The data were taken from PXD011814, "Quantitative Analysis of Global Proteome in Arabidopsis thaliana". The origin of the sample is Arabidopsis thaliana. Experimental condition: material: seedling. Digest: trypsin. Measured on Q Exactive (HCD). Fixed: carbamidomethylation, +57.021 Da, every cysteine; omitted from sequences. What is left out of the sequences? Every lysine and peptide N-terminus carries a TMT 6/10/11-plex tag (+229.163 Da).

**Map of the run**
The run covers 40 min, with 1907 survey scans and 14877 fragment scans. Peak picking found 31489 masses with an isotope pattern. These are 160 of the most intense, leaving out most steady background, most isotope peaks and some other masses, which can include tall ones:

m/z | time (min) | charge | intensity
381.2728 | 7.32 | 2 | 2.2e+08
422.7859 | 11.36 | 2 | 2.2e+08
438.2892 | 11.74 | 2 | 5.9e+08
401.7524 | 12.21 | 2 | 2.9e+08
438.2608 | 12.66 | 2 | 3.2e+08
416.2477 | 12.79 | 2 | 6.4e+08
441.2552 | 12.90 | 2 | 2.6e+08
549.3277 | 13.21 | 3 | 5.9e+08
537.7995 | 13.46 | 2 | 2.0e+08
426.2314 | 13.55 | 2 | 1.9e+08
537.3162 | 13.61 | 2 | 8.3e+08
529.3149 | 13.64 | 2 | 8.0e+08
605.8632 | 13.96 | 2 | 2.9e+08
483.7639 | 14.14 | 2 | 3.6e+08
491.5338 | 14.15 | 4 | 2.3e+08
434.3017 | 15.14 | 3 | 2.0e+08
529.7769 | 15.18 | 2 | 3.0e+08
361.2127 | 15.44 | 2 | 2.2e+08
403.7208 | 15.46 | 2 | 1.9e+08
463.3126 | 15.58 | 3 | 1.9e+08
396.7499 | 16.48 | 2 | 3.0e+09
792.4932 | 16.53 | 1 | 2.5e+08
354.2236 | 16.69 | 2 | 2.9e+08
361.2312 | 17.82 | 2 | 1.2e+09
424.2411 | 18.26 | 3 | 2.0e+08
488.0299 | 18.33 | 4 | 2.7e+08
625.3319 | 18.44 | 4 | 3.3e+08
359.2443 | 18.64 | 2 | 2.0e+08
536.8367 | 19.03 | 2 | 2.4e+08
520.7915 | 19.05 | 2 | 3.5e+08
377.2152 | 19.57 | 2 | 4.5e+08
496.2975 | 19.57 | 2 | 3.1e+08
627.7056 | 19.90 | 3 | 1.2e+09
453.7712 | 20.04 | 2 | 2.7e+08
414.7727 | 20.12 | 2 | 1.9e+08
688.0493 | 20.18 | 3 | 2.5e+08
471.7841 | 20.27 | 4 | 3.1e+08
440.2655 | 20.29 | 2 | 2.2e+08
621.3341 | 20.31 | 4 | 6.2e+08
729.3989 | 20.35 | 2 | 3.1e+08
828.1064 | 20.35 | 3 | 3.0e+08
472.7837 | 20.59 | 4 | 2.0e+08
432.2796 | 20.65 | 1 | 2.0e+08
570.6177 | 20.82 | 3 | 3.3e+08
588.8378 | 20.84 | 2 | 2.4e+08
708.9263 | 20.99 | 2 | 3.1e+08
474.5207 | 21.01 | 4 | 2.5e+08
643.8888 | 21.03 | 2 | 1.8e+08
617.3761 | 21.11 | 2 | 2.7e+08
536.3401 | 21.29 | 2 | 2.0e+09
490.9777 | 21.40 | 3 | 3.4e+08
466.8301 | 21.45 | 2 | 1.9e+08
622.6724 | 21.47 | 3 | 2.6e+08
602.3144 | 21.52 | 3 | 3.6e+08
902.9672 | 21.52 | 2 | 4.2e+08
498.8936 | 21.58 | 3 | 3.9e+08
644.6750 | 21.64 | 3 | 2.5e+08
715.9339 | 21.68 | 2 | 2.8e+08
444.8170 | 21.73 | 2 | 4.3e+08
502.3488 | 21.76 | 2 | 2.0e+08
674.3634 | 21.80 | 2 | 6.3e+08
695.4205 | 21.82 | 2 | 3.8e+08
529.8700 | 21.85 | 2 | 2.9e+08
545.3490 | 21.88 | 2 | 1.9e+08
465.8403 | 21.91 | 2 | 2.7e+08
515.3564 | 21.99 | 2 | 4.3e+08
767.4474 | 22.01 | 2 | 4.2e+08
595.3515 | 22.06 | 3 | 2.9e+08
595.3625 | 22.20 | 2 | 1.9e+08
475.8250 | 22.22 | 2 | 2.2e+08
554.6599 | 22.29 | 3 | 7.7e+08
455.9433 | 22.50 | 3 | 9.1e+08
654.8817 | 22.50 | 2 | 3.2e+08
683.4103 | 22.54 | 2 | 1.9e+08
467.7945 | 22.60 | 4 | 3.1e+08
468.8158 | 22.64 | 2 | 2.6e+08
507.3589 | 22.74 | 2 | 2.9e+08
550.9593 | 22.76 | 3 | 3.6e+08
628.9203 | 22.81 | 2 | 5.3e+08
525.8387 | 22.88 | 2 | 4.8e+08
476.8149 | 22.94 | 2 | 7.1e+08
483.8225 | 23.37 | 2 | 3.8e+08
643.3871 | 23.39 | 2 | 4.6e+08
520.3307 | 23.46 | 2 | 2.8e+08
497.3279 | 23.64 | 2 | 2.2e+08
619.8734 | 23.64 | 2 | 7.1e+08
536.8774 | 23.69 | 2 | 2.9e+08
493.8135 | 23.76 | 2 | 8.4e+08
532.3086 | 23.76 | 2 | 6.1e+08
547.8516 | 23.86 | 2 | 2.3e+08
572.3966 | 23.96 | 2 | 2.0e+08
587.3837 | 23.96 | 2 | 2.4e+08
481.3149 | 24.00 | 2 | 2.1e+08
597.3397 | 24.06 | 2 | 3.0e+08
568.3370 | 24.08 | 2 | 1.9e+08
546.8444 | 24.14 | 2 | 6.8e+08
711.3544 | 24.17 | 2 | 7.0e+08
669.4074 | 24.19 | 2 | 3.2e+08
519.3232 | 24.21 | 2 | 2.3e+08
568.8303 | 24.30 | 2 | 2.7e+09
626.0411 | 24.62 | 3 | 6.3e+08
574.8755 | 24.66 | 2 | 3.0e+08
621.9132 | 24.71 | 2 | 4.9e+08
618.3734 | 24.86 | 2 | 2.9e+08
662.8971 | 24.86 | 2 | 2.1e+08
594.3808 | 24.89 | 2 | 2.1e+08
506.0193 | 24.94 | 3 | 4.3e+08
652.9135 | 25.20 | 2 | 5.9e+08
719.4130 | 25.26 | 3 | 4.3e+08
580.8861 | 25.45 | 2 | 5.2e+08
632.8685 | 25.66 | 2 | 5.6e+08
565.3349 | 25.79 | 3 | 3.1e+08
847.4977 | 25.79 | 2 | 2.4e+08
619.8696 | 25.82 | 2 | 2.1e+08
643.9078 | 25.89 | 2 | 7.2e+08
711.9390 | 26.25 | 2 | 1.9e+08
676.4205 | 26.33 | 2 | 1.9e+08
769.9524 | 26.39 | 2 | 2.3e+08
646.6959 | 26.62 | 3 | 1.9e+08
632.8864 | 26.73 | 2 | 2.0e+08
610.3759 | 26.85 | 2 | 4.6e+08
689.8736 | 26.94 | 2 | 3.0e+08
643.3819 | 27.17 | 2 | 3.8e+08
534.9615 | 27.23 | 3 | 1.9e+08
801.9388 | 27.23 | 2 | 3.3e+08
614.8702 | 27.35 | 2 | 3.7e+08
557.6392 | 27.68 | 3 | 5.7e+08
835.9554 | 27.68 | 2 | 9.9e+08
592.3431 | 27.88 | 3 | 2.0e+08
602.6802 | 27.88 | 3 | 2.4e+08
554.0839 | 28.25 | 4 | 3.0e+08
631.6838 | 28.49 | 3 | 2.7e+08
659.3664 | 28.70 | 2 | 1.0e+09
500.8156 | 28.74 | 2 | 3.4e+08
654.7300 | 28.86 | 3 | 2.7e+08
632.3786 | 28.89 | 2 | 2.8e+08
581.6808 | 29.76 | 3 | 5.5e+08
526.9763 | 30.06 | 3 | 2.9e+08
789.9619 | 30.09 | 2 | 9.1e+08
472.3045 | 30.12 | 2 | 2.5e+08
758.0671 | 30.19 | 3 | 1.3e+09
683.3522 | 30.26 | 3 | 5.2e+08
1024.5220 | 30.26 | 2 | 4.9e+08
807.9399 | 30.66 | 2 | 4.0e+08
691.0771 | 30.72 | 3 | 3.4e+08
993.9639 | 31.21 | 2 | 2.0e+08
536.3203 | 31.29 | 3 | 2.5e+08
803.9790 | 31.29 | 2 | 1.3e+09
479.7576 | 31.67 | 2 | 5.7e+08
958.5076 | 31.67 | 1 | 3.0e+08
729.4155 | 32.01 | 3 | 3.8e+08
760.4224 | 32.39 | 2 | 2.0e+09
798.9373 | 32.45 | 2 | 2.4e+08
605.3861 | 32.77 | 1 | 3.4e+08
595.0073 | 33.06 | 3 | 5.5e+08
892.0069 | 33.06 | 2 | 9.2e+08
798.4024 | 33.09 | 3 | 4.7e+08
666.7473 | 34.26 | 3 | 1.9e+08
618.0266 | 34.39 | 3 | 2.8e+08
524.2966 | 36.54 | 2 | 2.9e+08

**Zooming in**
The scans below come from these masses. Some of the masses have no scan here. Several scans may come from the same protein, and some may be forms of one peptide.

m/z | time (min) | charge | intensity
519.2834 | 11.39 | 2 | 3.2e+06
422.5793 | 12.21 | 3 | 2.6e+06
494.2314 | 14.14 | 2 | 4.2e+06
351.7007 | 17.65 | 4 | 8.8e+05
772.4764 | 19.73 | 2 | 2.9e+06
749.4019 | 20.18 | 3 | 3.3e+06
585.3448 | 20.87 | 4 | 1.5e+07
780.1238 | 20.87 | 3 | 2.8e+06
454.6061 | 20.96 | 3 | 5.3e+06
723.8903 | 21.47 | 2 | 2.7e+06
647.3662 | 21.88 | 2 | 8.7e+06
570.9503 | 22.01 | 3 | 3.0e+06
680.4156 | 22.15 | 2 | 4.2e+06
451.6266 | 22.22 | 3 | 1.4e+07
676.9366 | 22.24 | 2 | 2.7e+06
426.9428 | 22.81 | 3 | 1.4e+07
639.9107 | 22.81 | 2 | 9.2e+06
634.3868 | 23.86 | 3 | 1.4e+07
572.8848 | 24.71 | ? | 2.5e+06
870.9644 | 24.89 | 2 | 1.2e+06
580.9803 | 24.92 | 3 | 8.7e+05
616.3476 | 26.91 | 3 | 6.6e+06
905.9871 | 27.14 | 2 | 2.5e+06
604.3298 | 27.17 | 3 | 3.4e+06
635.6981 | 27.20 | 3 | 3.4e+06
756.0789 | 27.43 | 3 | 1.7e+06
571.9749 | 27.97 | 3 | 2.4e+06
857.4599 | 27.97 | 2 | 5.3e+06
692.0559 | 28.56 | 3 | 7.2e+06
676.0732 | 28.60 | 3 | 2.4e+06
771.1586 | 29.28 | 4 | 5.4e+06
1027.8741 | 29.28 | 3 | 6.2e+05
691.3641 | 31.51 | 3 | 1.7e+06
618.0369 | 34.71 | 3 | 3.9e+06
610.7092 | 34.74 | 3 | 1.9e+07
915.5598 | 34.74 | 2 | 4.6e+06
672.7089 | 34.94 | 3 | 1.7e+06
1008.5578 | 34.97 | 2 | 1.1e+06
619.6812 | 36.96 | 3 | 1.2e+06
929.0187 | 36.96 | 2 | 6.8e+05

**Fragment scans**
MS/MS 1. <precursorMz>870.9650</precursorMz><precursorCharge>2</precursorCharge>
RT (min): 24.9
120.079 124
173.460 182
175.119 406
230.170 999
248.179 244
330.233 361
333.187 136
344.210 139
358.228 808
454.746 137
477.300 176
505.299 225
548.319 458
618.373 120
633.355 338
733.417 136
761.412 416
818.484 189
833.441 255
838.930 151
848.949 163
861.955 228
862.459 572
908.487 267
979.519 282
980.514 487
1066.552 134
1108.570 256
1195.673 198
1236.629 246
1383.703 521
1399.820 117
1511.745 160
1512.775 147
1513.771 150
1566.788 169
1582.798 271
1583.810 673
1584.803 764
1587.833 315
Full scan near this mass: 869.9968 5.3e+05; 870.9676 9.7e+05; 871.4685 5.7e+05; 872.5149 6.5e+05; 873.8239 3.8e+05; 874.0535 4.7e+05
Fragment ions: y1 +R = 175.119; y3 +AS = 333.187; y8 = 833.441; y9 +F = 980.514; y10 +Q = 1108.570; y11 +Q = 1236.629; y12 +F = 1383.703; b1 +Q = 358.228; b2 +F = 505.299; b3 +Q = 633.355; b4 +Q = 761.412; b5 +F = 908.487; b6 +A = 979.519; b7 +S = 1066.552; a1 = 330.233; a2 = 477.300; a4 = 733.417; precursor-H2O^2 = 861.955; precursor-NH3^2 = 862.459; imm F = 120.079; intact tag = 230.170
Candidate peptides:
* QFQQFASQTIASR | 99%
From: Golgi apparatus membrane protein-like protein ECHIDNA (ECH, Q8LEK2)

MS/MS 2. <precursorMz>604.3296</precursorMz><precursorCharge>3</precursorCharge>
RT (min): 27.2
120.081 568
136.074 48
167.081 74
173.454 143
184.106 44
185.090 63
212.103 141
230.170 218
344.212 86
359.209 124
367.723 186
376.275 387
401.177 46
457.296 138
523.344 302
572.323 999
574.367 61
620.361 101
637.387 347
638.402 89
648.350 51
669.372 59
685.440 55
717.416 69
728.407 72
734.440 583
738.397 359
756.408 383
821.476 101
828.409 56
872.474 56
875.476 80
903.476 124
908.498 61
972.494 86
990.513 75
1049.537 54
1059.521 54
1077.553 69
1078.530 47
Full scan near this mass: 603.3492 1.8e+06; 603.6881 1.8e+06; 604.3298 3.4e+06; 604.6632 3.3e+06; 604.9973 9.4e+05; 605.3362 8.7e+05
Fragment ions: y1 +K = 376.275; y2 +F = 523.344; y3 +N = 637.387; y4 +P = 734.440; y4^2 = 367.723; y5 +S = 821.476; y6 +S = 908.498; b1 +N = 344.212; b2 +L = 457.296; b3 +D = 572.323; b4 +P = 669.372; b5 +S = 756.408; b6 +F = 903.476; b7 +S = 990.513; y3-NH3 = 620.361; y4-NH3 = 717.416; y4-NH3^2 = 359.209; b5-H2O = 738.397; b7-H2O = 972.494; b8-H2O = 1059.521; a6 = 875.476; PS-H2O internal = 167.081; PN-CO internal = 184.106; PS internal = 185.090; PN internal = 212.103; imm F = 120.081; intact tag = 230.170
Candidate peptides:
* NLDPSFSSPNFK | 99%
From: Trifunctional UDP-glucose 4,6-dehydratase/UDP-4-keto-6-deoxy-D-glucose 3,5-epimerase/UDP-4-keto-L-rhamnose-reductase RHM2 (RHM2, Q9LPG6)

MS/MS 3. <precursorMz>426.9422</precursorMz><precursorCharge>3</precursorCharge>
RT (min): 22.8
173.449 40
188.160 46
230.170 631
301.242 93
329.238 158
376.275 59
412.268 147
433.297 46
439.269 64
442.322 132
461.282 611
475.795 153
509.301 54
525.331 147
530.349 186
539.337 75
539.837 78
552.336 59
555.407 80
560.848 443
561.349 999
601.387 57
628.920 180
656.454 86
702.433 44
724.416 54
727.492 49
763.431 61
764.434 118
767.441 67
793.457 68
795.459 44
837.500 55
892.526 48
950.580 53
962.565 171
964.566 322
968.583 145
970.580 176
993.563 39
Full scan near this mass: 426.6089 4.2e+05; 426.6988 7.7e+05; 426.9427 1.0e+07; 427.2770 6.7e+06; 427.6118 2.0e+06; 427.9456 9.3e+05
Fragment ions: y1 +K = 376.275; y4 +FNS = 724.416; y5 +L = 837.500; y6 +L = 950.580; y6^2 = 475.795; b1 +V = 329.238; b2 +L = 442.322; b3 +L = 555.407; a1 = 301.242; intact tag = 230.170
Candidate peptides:
* VLLFNSK | 40%
From: phosphatidylinositol 3-kinase (AT9943_LOCUS4256, A0A7G2E222), if the peptide is right

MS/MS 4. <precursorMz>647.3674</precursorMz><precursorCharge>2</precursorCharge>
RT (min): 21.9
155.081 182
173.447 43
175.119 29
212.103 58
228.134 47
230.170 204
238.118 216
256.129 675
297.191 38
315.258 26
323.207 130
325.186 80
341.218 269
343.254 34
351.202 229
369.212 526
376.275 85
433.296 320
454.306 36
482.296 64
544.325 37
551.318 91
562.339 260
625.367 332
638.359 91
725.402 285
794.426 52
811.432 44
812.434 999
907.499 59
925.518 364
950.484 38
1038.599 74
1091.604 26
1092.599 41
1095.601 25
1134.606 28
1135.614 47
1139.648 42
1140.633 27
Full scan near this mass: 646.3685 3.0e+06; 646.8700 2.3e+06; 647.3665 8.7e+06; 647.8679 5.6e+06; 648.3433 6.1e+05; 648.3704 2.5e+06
Fragment ions: nothing assigned
Candidate peptides: no confident match

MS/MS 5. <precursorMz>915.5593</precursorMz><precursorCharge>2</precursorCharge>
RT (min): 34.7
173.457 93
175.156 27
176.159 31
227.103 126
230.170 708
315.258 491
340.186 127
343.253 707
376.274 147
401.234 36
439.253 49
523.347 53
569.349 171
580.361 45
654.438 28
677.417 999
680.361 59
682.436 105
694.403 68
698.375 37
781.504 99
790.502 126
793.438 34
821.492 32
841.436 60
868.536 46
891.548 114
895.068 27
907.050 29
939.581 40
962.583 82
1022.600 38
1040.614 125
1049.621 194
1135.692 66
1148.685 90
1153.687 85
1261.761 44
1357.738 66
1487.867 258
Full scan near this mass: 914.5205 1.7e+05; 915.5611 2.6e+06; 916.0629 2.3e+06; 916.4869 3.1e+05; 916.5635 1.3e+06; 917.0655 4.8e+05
Fragment ions: y1 +K = 376.274; y2 +F = 523.347; y3 +G = 580.361; y4 +P = 677.417; y5 +L = 790.502; y6 +T = 891.548; y7 +A = 962.583; y8 +S = 1049.621; y9 +V = 1148.685; y10 +I = 1261.761; y12 +PE = 1487.867; b1 +I = 343.253; b3 +PE = 569.349; b4 +I = 682.436; b5 +V = 781.504; b6 +S = 868.536; b7 +A = 939.581; b8 +T = 1040.614; b9 +L = 1153.687; b8-H2O = 1022.600; b9-H2O = 1135.692; a1 = 315.258; a4 = 654.438; precursor-NH3^2 = 907.050; PE internal = 227.103; PEI internal = 340.186; PEIV internal = 439.253; intact tag = 230.170
Candidate peptides:
* IPEIVSATLPGFK | 99%
From: AIG2-like protein B (AIG2LB, Q9FIX1)

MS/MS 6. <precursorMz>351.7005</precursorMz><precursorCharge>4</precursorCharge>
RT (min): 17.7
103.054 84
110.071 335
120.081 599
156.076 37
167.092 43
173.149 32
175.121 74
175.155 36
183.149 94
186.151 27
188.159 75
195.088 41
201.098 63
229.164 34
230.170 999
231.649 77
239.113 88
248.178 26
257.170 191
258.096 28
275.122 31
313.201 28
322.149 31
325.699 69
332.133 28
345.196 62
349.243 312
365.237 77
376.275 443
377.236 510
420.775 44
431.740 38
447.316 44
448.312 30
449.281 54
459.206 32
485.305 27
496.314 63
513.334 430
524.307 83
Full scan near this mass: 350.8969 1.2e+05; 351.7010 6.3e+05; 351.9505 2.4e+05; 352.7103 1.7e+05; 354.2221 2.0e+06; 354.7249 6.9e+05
Fragment ions: y1 +K = 376.275; y2 +H = 513.334; y2^2 = 257.170; y3^2 +H = 325.699; b1 +F = 377.236; b2 +F = 524.307; y5-H2O^2 = 431.740; a1 = 349.243; a2 = 496.314; TH internal = 239.113; HH internal = 275.122; imm H = 110.071; imm F = 120.081; intact tag = 230.170
Candidate peptides:
* FFETHHK | 75%
From: Phosphatidylinositol 3,4,5-trisphosphate 3-phosphatase and protein-tyrosine-phosphatase PTEN2B (PTEN2B, Q8H106), if the peptide is right

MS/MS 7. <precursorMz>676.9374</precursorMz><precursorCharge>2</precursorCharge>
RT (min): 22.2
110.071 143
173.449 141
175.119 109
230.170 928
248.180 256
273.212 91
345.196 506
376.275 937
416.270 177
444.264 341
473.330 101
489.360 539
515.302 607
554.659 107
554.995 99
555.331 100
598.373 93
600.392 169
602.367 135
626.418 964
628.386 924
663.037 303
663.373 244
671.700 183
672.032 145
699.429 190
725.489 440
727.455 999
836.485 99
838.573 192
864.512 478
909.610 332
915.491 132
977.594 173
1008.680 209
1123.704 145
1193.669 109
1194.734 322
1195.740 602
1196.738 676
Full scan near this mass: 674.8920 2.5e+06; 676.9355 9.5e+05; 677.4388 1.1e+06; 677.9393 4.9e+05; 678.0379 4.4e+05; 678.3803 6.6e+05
Fragment ions: y1 +K = 376.275; y2 +I = 489.360; y3 +H = 626.418; y4 +V = 725.489; y5 +L = 838.573; y6 +A = 909.610; y7 +V = 1008.680; b1 +D = 345.196; b2 +V = 444.264; b3 +A = 515.302; b4 +L = 628.386; b5 +V = 727.455; b6 +H = 864.512; b7 +I = 977.594; a2 = 416.270; a4 = 600.392; imm H = 110.071; intact tag = 230.170
Candidate peptides:
* DVALVHIK | 99%
From: NAD-dependent epimerase/dehydratase domain-containing protein (At1g09490, A0A178WBP0)

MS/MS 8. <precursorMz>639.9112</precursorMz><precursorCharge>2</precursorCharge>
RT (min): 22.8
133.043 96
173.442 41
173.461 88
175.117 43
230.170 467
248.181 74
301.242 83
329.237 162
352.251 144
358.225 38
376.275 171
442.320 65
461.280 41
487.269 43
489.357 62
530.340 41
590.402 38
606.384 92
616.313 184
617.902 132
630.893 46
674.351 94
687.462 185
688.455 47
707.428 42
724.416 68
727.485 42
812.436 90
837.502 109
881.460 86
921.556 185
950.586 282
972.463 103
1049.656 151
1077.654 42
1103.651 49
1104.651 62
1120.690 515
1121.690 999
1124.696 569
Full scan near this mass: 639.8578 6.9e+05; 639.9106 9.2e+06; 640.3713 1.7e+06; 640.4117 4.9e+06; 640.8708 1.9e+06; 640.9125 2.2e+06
Fragment ions: y1 +K = 376.275; y4 +FNS = 724.416; y5 +L = 837.502; y6 +L = 950.586; b1 +V = 329.237; b2 +L = 442.320; a1 = 301.242; intact tag = 230.170
Candidate peptides:
* VLLFNSK | 70%
From: phosphatidylinositol 3-kinase (AT9943_LOCUS4256, A0A7G2E222), if the peptide is right

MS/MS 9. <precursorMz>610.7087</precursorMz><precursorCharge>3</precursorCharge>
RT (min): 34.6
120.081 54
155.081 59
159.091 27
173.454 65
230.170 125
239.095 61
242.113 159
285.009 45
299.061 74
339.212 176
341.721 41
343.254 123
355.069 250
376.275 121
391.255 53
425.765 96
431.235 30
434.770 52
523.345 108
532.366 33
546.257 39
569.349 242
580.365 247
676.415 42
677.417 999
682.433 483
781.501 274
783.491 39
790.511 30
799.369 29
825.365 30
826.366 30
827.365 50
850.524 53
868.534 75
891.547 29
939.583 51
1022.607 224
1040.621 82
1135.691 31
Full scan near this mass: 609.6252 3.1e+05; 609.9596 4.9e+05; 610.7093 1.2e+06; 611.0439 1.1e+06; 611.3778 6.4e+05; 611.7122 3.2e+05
The same neutral mass as scan 5, at another charge and at about the same time. The peaks in common include that scan's b5, b6, b8, y1, y2, y3, y4 and y6.
Fragment ions: y1 +K = 376.275; y2 +F = 523.345; y3 +G = 580.365; y4 +P = 677.417; y4^2 = 339.212; y6 +TL = 891.547; b1 +I = 343.254; b3 +PE = 569.349; b4 +I = 682.433; b5 +V = 781.501; b6 +S = 868.534; b8 +AT = 1040.621; b6-H2O = 850.524; b8-H2O = 1022.607; b9-H2O = 1135.691; PG internal = 155.081; imm F = 120.081; intact tag = 230.170
Candidate peptides:
* IPEIVSATLPGFK | 99%
From: AIG2-like protein B (AIG2LB, Q9FIX1)

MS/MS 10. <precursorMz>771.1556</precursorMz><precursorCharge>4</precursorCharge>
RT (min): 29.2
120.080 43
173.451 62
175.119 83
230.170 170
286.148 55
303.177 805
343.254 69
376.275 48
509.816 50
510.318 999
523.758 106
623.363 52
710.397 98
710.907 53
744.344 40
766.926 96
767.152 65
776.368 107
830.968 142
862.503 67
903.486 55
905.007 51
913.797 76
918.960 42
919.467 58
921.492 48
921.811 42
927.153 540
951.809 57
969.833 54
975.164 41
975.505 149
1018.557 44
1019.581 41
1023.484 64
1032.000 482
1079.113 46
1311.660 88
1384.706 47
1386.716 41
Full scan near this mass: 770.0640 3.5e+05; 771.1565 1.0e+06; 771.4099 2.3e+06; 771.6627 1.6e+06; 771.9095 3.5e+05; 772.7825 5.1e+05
Fragment ions: y1 +R = 175.119; y2 +Q = 303.177; y6 = 776.368; y8^2 +NR = 523.758; y15^2 = 918.960; y17^2 +PE = 1032.000; y21^3 = 913.797; b1 +L = 343.254; b5^2 = 510.318; b7^2 +PE = 623.363; b9^2 +SS = 710.397; b11^2 +IQ = 830.968; b14^2 +FVE = 1018.557; b20^3 = 927.153; b21^3 +Q = 969.833; y2-NH3 = 286.148; y17-NH3^2 = 1023.484; imm F = 120.080; intact tag = 230.170; y15^2 13C = 919.467
Candidate peptides:
* LFGKDPESSIQFVENRPFNDQR | 90%
From: Trifunctional UDP-glucose 4,6-dehydratase/UDP-4-keto-6-deoxy-D-glucose 3,5-epimerase/UDP-4-keto-L-rhamnose-reductase RHM2 (RHM2, Q9LPG6)

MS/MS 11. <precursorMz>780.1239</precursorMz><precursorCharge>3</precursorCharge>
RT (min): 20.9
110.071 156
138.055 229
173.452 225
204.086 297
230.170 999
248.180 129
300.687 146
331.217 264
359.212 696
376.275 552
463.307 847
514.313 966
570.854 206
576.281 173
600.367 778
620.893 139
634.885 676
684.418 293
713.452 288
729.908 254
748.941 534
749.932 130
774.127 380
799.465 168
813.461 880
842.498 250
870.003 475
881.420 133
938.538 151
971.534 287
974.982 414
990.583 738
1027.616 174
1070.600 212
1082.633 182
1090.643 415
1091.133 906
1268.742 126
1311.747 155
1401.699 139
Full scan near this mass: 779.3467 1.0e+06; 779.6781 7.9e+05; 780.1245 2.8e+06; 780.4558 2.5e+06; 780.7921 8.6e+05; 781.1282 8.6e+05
Fragment ions: y1 +K = 376.275; y2 +S = 463.307; y3 +H = 600.367; y3^2 = 300.687; y4 +L = 713.452; y5 +E = 842.498; y6 +E = 971.534; y7 +V = 1070.600; y9 +IQ = 1311.747; y13^2 = 990.583; b1 +E = 359.212; b5 = 1027.616; b5^2 = 514.313; b6^2 +I = 570.854; b7^2 +Q = 634.885; b8^2 +V = 684.418; b9^2 +E = 748.941; b10^2 +E = 813.461; b11^2 +L = 870.003; b12^2 +H = 938.538; a1 = 331.217; precursor-H2O^3 = 774.127; imm H = 110.071; intact tag = 230.170
Candidate peptides:
* EPVKDIQVEELHSK | 99%
From: Rhodanese-like/PpiC domain-containing protein 12, chloroplastic (At5g19370, Q93WI0)

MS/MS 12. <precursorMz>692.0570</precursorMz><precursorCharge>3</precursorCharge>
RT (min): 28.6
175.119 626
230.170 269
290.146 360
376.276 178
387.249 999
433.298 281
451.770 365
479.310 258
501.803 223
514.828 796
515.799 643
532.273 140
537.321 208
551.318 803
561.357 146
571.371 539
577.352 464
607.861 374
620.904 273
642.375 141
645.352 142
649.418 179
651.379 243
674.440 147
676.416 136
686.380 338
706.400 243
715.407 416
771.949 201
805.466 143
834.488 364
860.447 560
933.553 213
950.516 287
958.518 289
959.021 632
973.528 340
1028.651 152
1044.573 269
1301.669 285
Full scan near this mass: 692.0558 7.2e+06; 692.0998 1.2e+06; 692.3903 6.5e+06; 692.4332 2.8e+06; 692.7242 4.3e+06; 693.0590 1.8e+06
Fragment ions: y1 +R = 175.119; y2 +D = 290.146; y4 +LE = 532.273; y5 +L = 645.352; y7 +SQ = 860.447; y8 +L = 973.528; y9 +A = 1044.573; y11 +EQ = 1301.669; b3^2 +KAD = 387.249; b4^2 +E = 451.770; b5^2 +Q = 515.799; b6^2 +A = 551.318; b7^2 +L = 607.861; b8^2 +S = 651.379; b9^2 +Q = 715.407; b10^2 +L = 771.949; b13^2 +LED = 950.516; b8-H2O^2 = 642.375; b9-H2O^2 = 706.400; precursor-NH3^3 = 686.380; intact tag = 230.170
Candidate peptides:
* KADEQALSQLLEDR | 99%
From: Signal recognition particle 43 kDa protein, chloroplastic (CAO, O22265)

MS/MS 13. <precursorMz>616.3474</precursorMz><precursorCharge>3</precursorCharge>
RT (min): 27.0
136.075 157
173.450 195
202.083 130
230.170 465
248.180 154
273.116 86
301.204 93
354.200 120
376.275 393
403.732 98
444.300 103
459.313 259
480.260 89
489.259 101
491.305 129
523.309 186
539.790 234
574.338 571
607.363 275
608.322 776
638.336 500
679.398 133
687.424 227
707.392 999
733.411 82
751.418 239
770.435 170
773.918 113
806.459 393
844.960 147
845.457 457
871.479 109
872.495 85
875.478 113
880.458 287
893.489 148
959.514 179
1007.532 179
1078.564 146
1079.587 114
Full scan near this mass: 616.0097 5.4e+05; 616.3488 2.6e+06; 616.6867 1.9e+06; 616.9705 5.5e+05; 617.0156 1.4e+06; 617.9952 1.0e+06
Fragment ions: nothing assigned
Candidate peptides: no confident match

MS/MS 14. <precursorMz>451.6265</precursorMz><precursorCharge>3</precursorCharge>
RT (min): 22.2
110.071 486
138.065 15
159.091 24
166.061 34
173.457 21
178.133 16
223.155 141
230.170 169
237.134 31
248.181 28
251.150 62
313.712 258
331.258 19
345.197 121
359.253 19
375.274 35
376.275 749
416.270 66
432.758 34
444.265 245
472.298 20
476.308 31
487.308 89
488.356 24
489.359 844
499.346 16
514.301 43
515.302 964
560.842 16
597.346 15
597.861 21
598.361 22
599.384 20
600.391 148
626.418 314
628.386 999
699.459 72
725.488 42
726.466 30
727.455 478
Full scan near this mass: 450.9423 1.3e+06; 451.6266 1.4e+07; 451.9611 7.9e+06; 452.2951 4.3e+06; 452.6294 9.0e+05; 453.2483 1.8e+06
The same neutral mass as scan 7, in a different charge state and at about the same time. The peaks in common include that scan's b2, b3, b4, b5, y1, y2, y3 and y4.
Fragment ions: y1 +K = 376.275; y2 +I = 489.359; y3 +H = 626.418; y3^2 = 313.712; y4 +V = 725.488; b1 +D = 345.197; b2 +V = 444.265; b3 +A = 515.302; b4 +L = 628.386; b5 +V = 727.455; b6^2 +H = 432.758; y1-NH3 = 359.253; a2 = 416.270; a3 = 487.308; a4 = 600.391; a5 = 699.459; HI-CO internal = 223.155; VH internal = 237.134; HI internal = 251.150; imm H = 110.071; intact tag = 230.170
Candidate peptides:
* DVALVHIK | 99%
From: NAD-dependent epimerase/dehydratase domain-containing protein (At1g09490, A0A178WBP0)

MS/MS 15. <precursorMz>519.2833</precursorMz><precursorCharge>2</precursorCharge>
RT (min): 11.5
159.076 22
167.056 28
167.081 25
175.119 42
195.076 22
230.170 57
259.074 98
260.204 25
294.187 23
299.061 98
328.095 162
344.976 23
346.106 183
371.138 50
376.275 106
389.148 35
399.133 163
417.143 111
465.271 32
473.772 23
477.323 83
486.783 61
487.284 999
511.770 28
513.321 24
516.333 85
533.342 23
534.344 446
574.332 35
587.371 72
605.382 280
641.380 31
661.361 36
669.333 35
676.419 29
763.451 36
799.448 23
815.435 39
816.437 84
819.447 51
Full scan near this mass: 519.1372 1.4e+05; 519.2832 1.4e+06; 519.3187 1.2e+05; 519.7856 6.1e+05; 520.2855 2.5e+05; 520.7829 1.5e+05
Fragment ions: y1 +R = 175.119; y5 = 574.332; y6 +S = 661.361; b3-CH4SO = 513.321; b4-CH4SO = 641.380; b6-CH4SO = 799.448; precursor-CH4SO^2 = 487.284; intact tag = 230.170
Candidate peptides:
* M[+15.9949]SLQGTR | 90%
From: 26S proteasome regulatory subunit RPN13 (RPN13, O48726)

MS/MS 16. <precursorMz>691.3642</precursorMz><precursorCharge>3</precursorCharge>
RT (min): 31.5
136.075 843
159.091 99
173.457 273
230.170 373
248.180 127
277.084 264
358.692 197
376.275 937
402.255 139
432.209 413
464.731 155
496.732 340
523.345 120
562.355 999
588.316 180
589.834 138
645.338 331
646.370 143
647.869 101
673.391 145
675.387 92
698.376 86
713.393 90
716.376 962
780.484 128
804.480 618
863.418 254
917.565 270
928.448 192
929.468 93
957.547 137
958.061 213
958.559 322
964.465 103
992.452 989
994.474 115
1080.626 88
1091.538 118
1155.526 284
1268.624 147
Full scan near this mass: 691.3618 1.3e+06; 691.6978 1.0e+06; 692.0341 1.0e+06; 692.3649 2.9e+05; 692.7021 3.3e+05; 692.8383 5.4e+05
Fragment ions: y1 +K = 376.275; y2 +W = 562.355; y4 +IE = 804.480; y5 +L = 917.565; y6 +Y = 1080.626; b2 +TA = 402.255; b4 +GE = 588.316; b5 +G = 645.338; b6 +A = 716.376; b7 +M[+15.9949] = 863.418; b8 +E = 992.452; b9 +Y = 1155.526; y3-H2O = 673.391; a8 = 964.465; M[+15.9949]E internal = 277.084; imm Y = 136.075; imm W = 159.091; intact tag = 230.170
Candidate peptides:
* TAGEGAM[+15.9949]EYLIEWK | 99%
From: Signal recognition particle 43 kDa protein, chloroplastic (CAO, O22265)

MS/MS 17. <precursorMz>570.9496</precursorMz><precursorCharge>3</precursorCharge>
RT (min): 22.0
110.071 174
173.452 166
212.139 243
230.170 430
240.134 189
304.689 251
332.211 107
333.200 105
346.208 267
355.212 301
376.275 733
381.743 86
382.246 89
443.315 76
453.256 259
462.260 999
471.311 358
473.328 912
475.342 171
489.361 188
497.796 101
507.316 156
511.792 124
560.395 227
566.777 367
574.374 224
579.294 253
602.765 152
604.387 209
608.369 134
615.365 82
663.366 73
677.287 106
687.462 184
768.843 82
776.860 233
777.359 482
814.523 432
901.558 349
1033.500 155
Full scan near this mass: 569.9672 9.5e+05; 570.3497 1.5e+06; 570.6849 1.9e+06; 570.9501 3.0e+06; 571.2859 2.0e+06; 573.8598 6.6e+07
Fragment ions: nothing assigned
Candidate peptides: unassigned
Seems to contain ions of: AGIHTVDVLTPK [z=3] - y1 = 376.275; b3 = 471.311; y2 = 473.328; y3 = 574.374; b4 = 608.369; y4 = 687.462; y6 = 901.558

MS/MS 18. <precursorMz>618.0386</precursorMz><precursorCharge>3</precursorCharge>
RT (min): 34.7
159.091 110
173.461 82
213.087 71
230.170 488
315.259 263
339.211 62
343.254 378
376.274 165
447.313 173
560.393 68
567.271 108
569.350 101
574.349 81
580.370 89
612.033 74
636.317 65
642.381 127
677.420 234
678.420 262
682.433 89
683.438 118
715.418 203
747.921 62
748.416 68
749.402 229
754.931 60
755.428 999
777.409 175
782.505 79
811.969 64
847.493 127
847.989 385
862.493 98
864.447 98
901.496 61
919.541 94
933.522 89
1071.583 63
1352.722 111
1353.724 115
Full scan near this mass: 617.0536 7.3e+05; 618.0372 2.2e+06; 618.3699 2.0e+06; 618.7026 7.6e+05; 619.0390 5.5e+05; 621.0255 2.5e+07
Fragment ions: nothing assigned
Candidate peptides: no reliable match

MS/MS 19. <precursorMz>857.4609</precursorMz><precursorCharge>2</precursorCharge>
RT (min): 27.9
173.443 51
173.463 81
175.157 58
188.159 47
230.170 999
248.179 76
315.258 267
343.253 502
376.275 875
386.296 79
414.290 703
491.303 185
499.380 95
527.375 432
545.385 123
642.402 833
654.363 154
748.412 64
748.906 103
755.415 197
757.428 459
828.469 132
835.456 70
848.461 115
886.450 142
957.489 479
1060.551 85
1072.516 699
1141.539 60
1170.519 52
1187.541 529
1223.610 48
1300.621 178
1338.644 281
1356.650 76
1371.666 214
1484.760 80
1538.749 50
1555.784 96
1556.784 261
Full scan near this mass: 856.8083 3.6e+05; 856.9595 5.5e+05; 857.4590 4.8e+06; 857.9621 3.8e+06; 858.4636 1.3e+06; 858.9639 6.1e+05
Fragment ions: y1 +K = 376.275; y2 +D = 491.303; y3 +Y = 654.363; y4 +T = 755.415; y5 +M = 886.450; y6 +A = 957.489; y7 +D = 1072.516; y8 +N[+0.9840] = 1187.541; y9 +L = 1300.621; y10 +A = 1371.666; b1 +L = 343.253; b2 +A = 414.290; b3 +L = 527.375; b4 +N[+0.9840] = 642.402; b5 +D = 757.428; b6 +A = 828.469; b8 +MT = 1060.551; b9 +Y = 1223.610; b10 +D = 1338.644; y8-NH3 = 1170.519; a1 = 315.258; a2 = 386.296; a3 = 499.380; precursor-H2O^2 = 848.461; intact tag = 230.170
Candidate peptides:
* LALN[+0.9840]DAMTYDK | 99%
From: Thylakoid lumenal 29 kDa protein, chloroplastic (TL29, P82281)

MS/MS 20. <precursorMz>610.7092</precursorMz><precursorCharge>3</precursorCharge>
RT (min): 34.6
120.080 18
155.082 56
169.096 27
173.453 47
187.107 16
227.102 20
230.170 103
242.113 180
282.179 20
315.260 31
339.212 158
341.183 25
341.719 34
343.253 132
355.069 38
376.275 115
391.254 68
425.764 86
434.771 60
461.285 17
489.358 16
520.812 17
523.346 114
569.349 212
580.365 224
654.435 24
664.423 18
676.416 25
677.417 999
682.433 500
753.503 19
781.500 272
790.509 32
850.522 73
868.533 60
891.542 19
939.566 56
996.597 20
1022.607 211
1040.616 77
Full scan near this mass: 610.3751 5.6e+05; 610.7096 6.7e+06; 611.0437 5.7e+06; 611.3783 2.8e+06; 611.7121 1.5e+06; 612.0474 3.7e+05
Same precursor as scan 9 and at about the same time. Shared peaks include scan 9's b6, b8, y1, y2, y3, y4, y4^2 and y6.
Fragment ions: y1 +K = 376.275; y2 +F = 523.346; y3 +G = 580.365; y4 +P = 677.417; y4^2 = 339.212; y6 +TL = 891.542; b1 +I = 343.253; b3 +PE = 569.349; b4 +I = 682.433; b5 +V = 781.500; b6 +S = 868.533; b7 +A = 939.566; b8 +T = 1040.616; b4-H2O = 664.423; b6-H2O = 850.522; b8-H2O = 1022.607; a1 = 315.260; a4 = 654.435; a5 = 753.503; PG internal = 155.082; VS-H2O internal = 169.096; VS internal = 187.107; PE internal = 227.102; imm F = 120.080; intact tag = 230.170
Candidate peptides:
* IPEIVSATLPGFK | 99%
From: AIG2-like protein B (AIG2LB, Q9FIX1)

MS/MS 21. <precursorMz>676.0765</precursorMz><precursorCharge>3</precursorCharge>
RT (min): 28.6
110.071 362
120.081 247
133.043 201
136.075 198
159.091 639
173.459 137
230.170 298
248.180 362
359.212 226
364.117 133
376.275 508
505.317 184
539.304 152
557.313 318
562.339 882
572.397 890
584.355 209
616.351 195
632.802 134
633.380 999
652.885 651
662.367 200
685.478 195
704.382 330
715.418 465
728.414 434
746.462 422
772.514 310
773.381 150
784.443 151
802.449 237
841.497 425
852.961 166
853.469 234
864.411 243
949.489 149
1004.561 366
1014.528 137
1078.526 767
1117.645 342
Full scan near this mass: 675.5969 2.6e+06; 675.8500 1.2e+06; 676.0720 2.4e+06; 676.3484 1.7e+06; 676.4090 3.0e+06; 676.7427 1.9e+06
Fragment ions: y1 +K = 376.275; y3 +PV = 572.397; y4 +L = 685.478; y5 +S = 772.514; b4 = 728.414; b5 +I = 841.497; b6 +Y = 1004.561; b7 +L = 1117.645; y8-H2O^2 = 584.355; b9-H2O^2 = 662.367; imm H = 110.071; imm Y = 136.075; intact tag = 230.170
Candidate peptides:
* QIEQIYLHSLPVK | 99%
From: Small ribosomal subunit protein uS5x (RPS2C, P49688)

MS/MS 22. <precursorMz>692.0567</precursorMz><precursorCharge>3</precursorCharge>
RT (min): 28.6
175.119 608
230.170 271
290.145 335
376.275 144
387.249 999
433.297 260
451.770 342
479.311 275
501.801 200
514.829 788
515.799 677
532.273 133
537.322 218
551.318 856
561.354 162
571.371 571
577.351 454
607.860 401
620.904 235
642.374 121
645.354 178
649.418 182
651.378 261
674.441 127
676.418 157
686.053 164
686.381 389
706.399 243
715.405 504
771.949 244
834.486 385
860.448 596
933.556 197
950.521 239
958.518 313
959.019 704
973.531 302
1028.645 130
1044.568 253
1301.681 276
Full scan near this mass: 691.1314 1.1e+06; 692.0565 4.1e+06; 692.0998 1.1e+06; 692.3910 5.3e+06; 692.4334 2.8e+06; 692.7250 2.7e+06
The same precursor as scan 12 and at about the same time. Shared peaks include that scan's b13^2, y1, y2, y4, y5, y7, y8 and y9.
Fragment ions: y1 +R = 175.119; y2 +D = 290.145; y4 +LE = 532.273; y5 +L = 645.354; y7 +SQ = 860.448; y8 +L = 973.531; y9 +A = 1044.568; b3^2 +KAD = 387.249; b4^2 +E = 451.770; b5^2 +Q = 515.799; b6^2 +A = 551.318; b7^2 +L = 607.860; b8^2 +S = 651.378; b9^2 +Q = 715.405; b10^2 +L = 771.949; b13^2 +LED = 950.521; b8-H2O^2 = 642.374; b9-H2O^2 = 706.399; precursor-H2O^3 = 686.053; precursor-NH3^3 = 686.381; intact tag = 230.170
Candidate peptides:
* KADEQALSQLLEDR | 99%
From: Signal recognition particle 43 kDa protein, chloroplastic (CAO, O22265)

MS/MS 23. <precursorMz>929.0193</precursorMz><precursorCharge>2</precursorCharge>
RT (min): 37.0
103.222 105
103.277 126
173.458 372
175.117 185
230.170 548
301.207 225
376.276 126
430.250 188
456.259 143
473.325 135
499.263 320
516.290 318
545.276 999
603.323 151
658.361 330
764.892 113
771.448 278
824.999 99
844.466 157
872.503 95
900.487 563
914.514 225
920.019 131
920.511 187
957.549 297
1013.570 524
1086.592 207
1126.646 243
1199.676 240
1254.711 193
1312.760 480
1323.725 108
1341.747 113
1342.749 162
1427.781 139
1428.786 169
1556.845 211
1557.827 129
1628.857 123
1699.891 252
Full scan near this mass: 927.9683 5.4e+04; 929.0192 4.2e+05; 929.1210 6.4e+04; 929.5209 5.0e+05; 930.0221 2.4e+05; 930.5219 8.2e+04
Fragment ions: y1 +R = 175.117; y4 +PPF = 516.290; y5 +S = 603.323; y7 +LQ = 844.466; y8 +L = 957.549; y9 +E = 1086.592; y10 +L = 1199.676; y11 +I = 1312.760; y12 +D = 1427.781; b1 +A = 301.207; b2 +E = 430.250; b3 +D = 545.276; b4 +I = 658.361; b5 +L = 771.448; b6 +E = 900.487; b7 +L = 1013.570; b8 +L = 1126.646; b9 +Q = 1254.711; b10 +S = 1341.747; y4-NH3 = 499.263; b10-H2O = 1323.725; precursor-H2O^2 = 920.019; precursor-NH3^2 = 920.511; intact tag = 230.170; b10 13C = 1342.749; y12 13C = 1428.786
Candidate peptides:
* AEDILELLQSPPFR | 99%
From: 26S proteasome regulatory subunit RPN13 (RPN13, O48726)

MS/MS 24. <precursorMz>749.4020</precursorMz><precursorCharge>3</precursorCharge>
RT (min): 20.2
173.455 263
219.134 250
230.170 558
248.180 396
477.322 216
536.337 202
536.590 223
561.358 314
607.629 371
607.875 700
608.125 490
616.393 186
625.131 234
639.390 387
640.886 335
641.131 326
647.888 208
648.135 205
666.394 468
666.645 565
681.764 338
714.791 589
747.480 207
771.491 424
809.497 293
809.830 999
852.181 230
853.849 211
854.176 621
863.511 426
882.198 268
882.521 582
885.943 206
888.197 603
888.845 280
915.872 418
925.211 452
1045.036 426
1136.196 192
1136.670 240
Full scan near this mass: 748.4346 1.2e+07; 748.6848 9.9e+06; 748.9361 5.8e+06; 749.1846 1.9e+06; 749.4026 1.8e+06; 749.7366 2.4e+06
Fragment ions: y2 +TK = 477.322; intact tag = 230.170
Candidate peptides:
* NLAETESCYKDTK | 50%
From: Photosynthetic NDH subunit of lumenal location 3, chloroplastic (PNSL3, Q9SGH4), if the peptide is right

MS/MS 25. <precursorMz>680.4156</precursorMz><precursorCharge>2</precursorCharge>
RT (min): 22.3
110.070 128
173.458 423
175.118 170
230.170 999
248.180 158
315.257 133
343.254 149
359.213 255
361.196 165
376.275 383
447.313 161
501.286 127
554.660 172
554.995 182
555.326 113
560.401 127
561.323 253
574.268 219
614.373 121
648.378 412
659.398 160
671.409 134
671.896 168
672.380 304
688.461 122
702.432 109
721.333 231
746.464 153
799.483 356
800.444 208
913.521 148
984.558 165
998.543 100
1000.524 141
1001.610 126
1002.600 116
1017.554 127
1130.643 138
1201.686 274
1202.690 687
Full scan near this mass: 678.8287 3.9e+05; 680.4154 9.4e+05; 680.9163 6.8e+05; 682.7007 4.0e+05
Fragment ions: y1 +K = 376.275; y2 +A = 447.313; y3 +I = 560.401; y5 +GE = 746.464; y8 +AAI = 1001.610; b1 +E = 359.213; b3 +AA = 501.286; b4 +I = 614.373; b6 +GE = 800.444; b7 +I = 913.521; b8 +A = 984.558; precursor-H2O^2 = 671.409; precursor-NH3^2 = 671.896; intact tag = 230.170
Candidate peptides:
* EAAIGEIAK | 45%
* ELAEQIAK | 35%
More than one sequence is compatible with the scan.

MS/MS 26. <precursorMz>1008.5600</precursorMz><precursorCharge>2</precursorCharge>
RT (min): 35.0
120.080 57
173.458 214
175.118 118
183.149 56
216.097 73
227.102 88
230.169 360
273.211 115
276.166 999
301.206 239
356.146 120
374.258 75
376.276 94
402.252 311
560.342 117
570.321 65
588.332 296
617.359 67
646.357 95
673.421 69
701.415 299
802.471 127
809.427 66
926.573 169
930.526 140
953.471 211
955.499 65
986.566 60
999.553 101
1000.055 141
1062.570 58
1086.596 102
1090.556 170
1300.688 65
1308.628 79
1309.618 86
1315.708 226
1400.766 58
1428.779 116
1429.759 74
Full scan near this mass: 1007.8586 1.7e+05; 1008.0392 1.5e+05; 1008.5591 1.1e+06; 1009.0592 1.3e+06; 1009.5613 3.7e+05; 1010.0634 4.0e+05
Fragment ions: y1 +R = 175.118; y2 +T = 276.166; y5 +LLD = 617.359; y8 +PLV = 926.573; y9 +C = 1086.596; y11 +TQ = 1315.708; y12 +I = 1428.779; b1 +A = 301.206; b2 +T = 402.252; b3 +W = 588.332; b4 +I = 701.415; b5 +T = 802.471; b6 +Q = 930.526; b7 +C = 1090.556; b9 +PL = 1300.688; b3-H2O = 570.321; a1 = 273.211; a2 = 374.258; a3 = 560.342; a4 = 673.421; precursor-H2O^2 = 999.553; precursor-NH3^2 = 1000.055; intact tag = 230.169
Candidate peptides:
* ATWITQCPLVLLDTR | 99%
From: Helicase ATP-binding domain-containing protein (AXX17_At5g33380, A0A178UJD5)

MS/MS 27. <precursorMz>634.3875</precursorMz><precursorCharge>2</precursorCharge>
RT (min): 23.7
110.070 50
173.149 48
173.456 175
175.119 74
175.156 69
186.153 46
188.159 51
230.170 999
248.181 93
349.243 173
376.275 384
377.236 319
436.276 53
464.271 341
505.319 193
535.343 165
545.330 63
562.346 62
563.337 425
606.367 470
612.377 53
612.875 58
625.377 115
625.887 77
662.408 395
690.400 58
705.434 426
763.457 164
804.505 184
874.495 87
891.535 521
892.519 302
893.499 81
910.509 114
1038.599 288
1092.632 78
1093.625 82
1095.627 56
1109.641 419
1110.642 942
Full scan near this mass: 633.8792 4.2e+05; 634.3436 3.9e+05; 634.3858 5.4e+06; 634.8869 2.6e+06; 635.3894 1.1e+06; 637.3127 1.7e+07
Fragment ions: y1 +K = 376.275; y2 +E = 505.319; y3 +T = 606.367; y4 +V = 705.434; y5 +V = 804.505; y6 +S = 891.535; b1 +F = 377.236; b2 +S = 464.271; b3 +V = 563.337; b4 +V = 662.408; b5 +T = 763.457; b3-H2O = 545.330; b6-H2O = 874.495; a1 = 349.243; a2 = 436.276; a3 = 535.343; precursor-H2O^2 = 625.377; intact tag = 230.170
Candidate peptides:
* FSVVTEK | 99%
From: 3-hydroxyisobutyryl-CoA hydrolase-like protein 5 (At1g06550, Q9SHJ8)

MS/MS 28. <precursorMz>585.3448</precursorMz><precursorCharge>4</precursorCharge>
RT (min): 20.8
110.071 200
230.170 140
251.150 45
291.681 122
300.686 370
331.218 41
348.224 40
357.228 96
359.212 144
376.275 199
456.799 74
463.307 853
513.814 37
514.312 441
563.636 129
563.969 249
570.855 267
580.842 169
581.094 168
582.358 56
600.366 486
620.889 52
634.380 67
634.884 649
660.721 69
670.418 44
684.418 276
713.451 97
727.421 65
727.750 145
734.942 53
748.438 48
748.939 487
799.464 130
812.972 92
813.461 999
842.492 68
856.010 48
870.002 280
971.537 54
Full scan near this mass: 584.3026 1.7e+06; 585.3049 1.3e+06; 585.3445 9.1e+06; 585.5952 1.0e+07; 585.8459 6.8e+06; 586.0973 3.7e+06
Same neutral mass as scan 11, at another charge and at about the same time. Recurring here: that scan's b11^2, y1, y2, y3, y3^2, y4, y5 and y6.
Fragment ions: y1 +K = 376.275; y2 +S = 463.307; y3 +H = 600.366; y3^2 = 300.686; y4 +L = 713.451; y4^2 = 357.228; y5 +E = 842.492; y6 +E = 971.537; y13^3 = 660.721; b1 +E = 359.212; b4^2 +PVK = 456.799; b5^2 +D = 514.312; b6^2 +I = 570.855; b7^2 +Q = 634.884; b8^2 +V = 684.418; b9^2 +E = 748.939; b10^2 +E = 813.461; b11^2 +L = 870.002; y3-H2O = 582.358; y3-H2O^2 = 291.681; y4-H2O^2 = 348.224; a1 = 331.218; precursor-H2O^4 = 580.842; precursor-NH3^4 = 581.094; LH internal = 251.150; imm H = 110.071; intact tag = 230.170
Candidate peptides:
* EPVKDIQVEELHSK | 99%
From: Rhodanese-like/PpiC domain-containing protein 12, chloroplastic (At5g19370, Q93WI0)

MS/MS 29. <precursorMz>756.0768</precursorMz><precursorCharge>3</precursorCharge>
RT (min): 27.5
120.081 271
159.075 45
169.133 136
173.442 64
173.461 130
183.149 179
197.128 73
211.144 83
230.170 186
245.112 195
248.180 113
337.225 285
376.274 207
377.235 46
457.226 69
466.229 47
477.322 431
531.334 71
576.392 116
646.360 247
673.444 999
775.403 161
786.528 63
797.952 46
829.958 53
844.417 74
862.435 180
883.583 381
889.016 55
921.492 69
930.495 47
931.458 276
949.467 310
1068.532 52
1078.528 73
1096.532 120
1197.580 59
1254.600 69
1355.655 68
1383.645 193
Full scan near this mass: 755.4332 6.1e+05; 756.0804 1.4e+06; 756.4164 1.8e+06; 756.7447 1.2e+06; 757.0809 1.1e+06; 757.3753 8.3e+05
Fragment ions: y1 +K = 376.274; y2 +T = 477.322; y3 +V = 576.392; y4 +P = 673.444; y4^2 = 337.225; y5 +L = 786.528; y6 +P = 883.583; b3 +STI = 531.334; b4 +D = 646.360; b5 +E = 775.403; b6 +S = 862.435; b7 +S = 949.467; b8 +F = 1096.532; b9 +T = 1197.580; b10 +G = 1254.600; b11 +E = 1383.645; b6-H2O = 844.417; b7-H2O = 931.458; b8-H2O = 1078.528; a8 = 1068.532; a11 = 1355.655; TG internal = 159.075; PV-CO internal = 169.133; PL-CO internal = 183.149; PV internal = 197.128; PL internal = 211.144; imm F = 120.081; intact tag = 230.170
Candidate peptides:
* STIDESSFTGEPLPVTK | 99%
From: Copper-transporting ATPase PAA1, chloroplastic (PAA1, Q9SZC9)

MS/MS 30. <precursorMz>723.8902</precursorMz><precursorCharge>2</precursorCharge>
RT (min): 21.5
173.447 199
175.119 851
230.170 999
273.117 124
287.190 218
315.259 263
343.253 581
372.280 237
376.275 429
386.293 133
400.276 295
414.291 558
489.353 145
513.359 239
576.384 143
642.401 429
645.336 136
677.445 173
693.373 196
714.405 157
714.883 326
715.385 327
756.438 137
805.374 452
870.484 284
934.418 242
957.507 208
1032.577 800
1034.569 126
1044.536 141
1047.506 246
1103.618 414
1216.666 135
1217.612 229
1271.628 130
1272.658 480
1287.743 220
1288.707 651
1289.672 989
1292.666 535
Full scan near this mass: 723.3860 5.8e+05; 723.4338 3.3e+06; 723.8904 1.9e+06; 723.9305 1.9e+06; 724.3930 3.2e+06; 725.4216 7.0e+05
Fragment ions: y1 +R = 175.119; y8 = 805.374; y9 +E = 934.418; y10 +L = 1047.506; b1 +G = 287.190; b2 +L = 400.276; b3 +L = 513.359; b4 +E = 642.401; b6 +GG = 756.438; b7 +N = 870.484; b8 +S = 957.507; b9 +S = 1044.536; b11 +LD = 1272.658; y2-NH3 = 273.117; a2 = 372.280; precursor-H2O^2 = 714.883; precursor-NH3^2 = 715.385; intact tag = 230.170
Candidate peptides:
* GLLEGGNSSLDR | 99%
From: AT5g35440/MOK9_2 (NOT10, Q93ZI7)

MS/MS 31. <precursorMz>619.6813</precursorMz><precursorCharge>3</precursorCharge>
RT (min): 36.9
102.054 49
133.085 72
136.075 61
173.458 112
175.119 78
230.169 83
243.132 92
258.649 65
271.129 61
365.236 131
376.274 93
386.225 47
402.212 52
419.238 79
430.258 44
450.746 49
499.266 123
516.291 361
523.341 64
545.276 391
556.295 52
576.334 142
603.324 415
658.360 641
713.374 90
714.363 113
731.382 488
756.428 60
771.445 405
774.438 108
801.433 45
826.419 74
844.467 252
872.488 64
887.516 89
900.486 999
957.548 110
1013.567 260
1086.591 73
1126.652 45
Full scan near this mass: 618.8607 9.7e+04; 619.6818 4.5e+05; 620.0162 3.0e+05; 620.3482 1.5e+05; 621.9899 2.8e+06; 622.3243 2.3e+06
Same neutral mass as scan 23, at another charge and at about the same time. The peaks in common include that scan's b7, b8, y1, y4, y5, y7, y8 and y9.
Fragment ions: y1 +R = 175.119; y3 +PF = 419.238; y4 +P = 516.291; y4^2 = 258.649; y5 +S = 603.324; y6 +Q = 731.382; y7 +L = 844.467; y8 +L = 957.548; y9 +E = 1086.591; b3 +AED = 545.276; b4 +I = 658.360; b5 +L = 771.445; b6 +E = 900.486; b7 +L = 1013.567; b8 +L = 1126.652; y3-NH3 = 402.212; y4-NH3 = 499.266; y6-H2O = 713.374; a6 = 872.488; LE internal = 243.132; imm E = 102.054; intact tag = 230.169
Candidate peptides:
* AEDILELLQSPPFR | 99%
From: 26S proteasome regulatory subunit RPN13 (RPN13, O48726)

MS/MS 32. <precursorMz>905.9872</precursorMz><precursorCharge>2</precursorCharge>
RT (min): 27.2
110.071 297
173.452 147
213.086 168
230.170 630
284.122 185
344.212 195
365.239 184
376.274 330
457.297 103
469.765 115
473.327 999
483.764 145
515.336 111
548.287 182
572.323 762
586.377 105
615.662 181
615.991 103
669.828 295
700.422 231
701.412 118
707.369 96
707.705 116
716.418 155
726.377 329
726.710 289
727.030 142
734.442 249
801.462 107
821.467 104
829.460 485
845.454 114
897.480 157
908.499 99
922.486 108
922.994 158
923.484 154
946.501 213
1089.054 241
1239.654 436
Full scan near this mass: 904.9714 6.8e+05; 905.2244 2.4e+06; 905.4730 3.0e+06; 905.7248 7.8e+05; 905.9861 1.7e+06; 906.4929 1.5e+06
The same neutral mass as scan 2, at another charge and at about the same time. Recurring here: that scan's b1, b2, b3, y1, y4, y5 and y6.
Fragment ions: y1 +K = 376.274; y4 +PNF = 734.442; y5 +S = 821.467; y6 +S = 908.499; y9 +PSF = 1239.654; b1 +N = 344.212; b2 +L = 457.297; b3 +D = 572.323; precursor-NH3^2 = 897.480; intact tag = 230.170
Candidate peptides:
* NLDPSFSSPNFK | 99%
From: Trifunctional UDP-glucose 4,6-dehydratase/UDP-4-keto-6-deoxy-D-glucose 3,5-epimerase/UDP-4-keto-L-rhamnose-reductase RHM2 (RHM2, Q9LPG6)

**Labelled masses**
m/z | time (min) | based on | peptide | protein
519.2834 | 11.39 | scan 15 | M[+15.9949]SLQGTR | RPN13
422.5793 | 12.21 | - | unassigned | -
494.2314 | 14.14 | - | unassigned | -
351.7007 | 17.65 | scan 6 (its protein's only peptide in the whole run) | FFETHHK (uncertain) | PTEN2B, if the peptide is right (rests on one peptide)
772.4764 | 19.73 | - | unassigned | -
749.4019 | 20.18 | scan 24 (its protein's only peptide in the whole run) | NLAETESCYKDTK (only a guess) | PNSL3, if the peptide is right (rests on one peptide)
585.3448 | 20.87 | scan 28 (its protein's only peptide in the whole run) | EPVKDIQVEELHSK | At5g19370 (rests on one peptide)
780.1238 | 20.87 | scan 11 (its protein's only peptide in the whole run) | EPVKDIQVEELHSK | At5g19370 (rests on one peptide)
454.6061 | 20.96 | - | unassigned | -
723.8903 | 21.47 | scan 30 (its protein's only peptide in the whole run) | GLLEGGNSSLDR | NOT10 (rests on one peptide)
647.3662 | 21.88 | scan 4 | unassigned | -
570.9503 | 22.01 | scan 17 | unassigned | -
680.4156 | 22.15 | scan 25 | EAAIGEIAK (only a guess) | -
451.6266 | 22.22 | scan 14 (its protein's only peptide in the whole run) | DVALVHIK | NAD-dependent epimerase/dehydratase domain-containing protein (A0A178WBP0) (rests on one peptide)
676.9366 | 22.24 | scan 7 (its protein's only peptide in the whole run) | DVALVHIK | NAD-dependent epimerase/dehydratase domain-containing protein (A0A178WBP0) (rests on one peptide)
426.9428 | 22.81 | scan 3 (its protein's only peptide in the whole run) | VLLFNSK (only a guess) | phosphatidylinositol 3-kinase (A0A7G2E222), if the peptide is right (rests on one peptide)
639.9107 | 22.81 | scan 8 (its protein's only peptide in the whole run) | VLLFNSK (uncertain) | phosphatidylinositol 3-kinase (A0A7G2E222), if the peptide is right (rests on one peptide)
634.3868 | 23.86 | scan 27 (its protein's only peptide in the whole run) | FSVVTEK | At1g06550 (rests on one peptide)
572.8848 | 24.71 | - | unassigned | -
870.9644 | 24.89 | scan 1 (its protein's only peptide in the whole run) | QFQQFASQTIASR | ECH (rests on one peptide)
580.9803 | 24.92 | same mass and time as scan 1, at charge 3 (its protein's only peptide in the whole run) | QFQQFASQTIASR | ECH (rests on one peptide)
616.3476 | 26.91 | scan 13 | unassigned | -
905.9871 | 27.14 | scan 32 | NLDPSFSSPNFK | RHM2
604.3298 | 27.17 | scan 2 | NLDPSFSSPNFK | RHM2
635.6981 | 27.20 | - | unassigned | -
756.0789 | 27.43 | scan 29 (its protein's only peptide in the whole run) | STIDESSFTGEPLPVTK | PAA1 (rests on one peptide)
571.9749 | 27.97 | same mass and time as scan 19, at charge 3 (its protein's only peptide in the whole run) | LALN[+0.9840]DAMTYDK | TL29 (rests on one peptide)
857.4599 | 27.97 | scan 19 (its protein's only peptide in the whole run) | LALN[+0.9840]DAMTYDK | TL29 (rests on one peptide)
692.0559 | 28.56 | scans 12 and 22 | KADEQALSQLLEDR | CAO
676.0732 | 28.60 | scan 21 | QIEQIYLHSLPVK | RPS2C
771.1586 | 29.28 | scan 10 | LFGKDPESSIQFVENRPFNDQR | RHM2
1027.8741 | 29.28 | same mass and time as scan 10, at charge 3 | LFGKDPESSIQFVENRPFNDQR | RHM2
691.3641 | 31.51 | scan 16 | TAGEGAM[+15.9949]EYLIEWK | CAO
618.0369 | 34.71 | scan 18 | unassigned | -
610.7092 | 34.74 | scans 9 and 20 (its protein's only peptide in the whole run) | IPEIVSATLPGFK | AIG2LB (rests on one peptide)
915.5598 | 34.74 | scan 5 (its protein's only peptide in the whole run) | IPEIVSATLPGFK | AIG2LB (rests on one peptide)
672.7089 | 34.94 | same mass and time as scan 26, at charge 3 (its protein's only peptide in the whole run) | ATWITQCPLVLLDTR | Helicase ATP-binding domain-containing protein (A0A178UJD5) (rests on one peptide)
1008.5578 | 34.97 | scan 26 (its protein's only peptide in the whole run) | ATWITQCPLVLLDTR | Helicase ATP-binding domain-containing protein (A0A178UJD5) (rests on one peptide)
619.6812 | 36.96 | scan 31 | AEDILELLQSPPFR | RPN13
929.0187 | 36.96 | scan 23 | AEDILELLQSPPFR | RPN13

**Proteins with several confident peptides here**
- Scans 2, 10 and 32: 2 peptides of Trifunctional UDP-glucose 4,6-dehydratase/UDP-4-keto-6-deoxy-D-glucose 3,5-epimerase/UDP-4-keto-L-rhamnose-reductase RHM2 (RHM2, Q9LPG6). These scans cover residues 51-62 and 270-291 of its 667 residues.
- Scans 12, 16 and 22: 2 peptides of Signal recognition particle 43 kDa protein, chloroplastic (CAO, O22265). These scans cover residues 94-107 and 138-151 of its 373 residues.
- Scans 15, 23 and 31: 2 peptides of 26S proteasome regulatory subunit RPN13 (RPN13, O48726). These scans cover residues 22-28 and 234-247 of its 300 residues.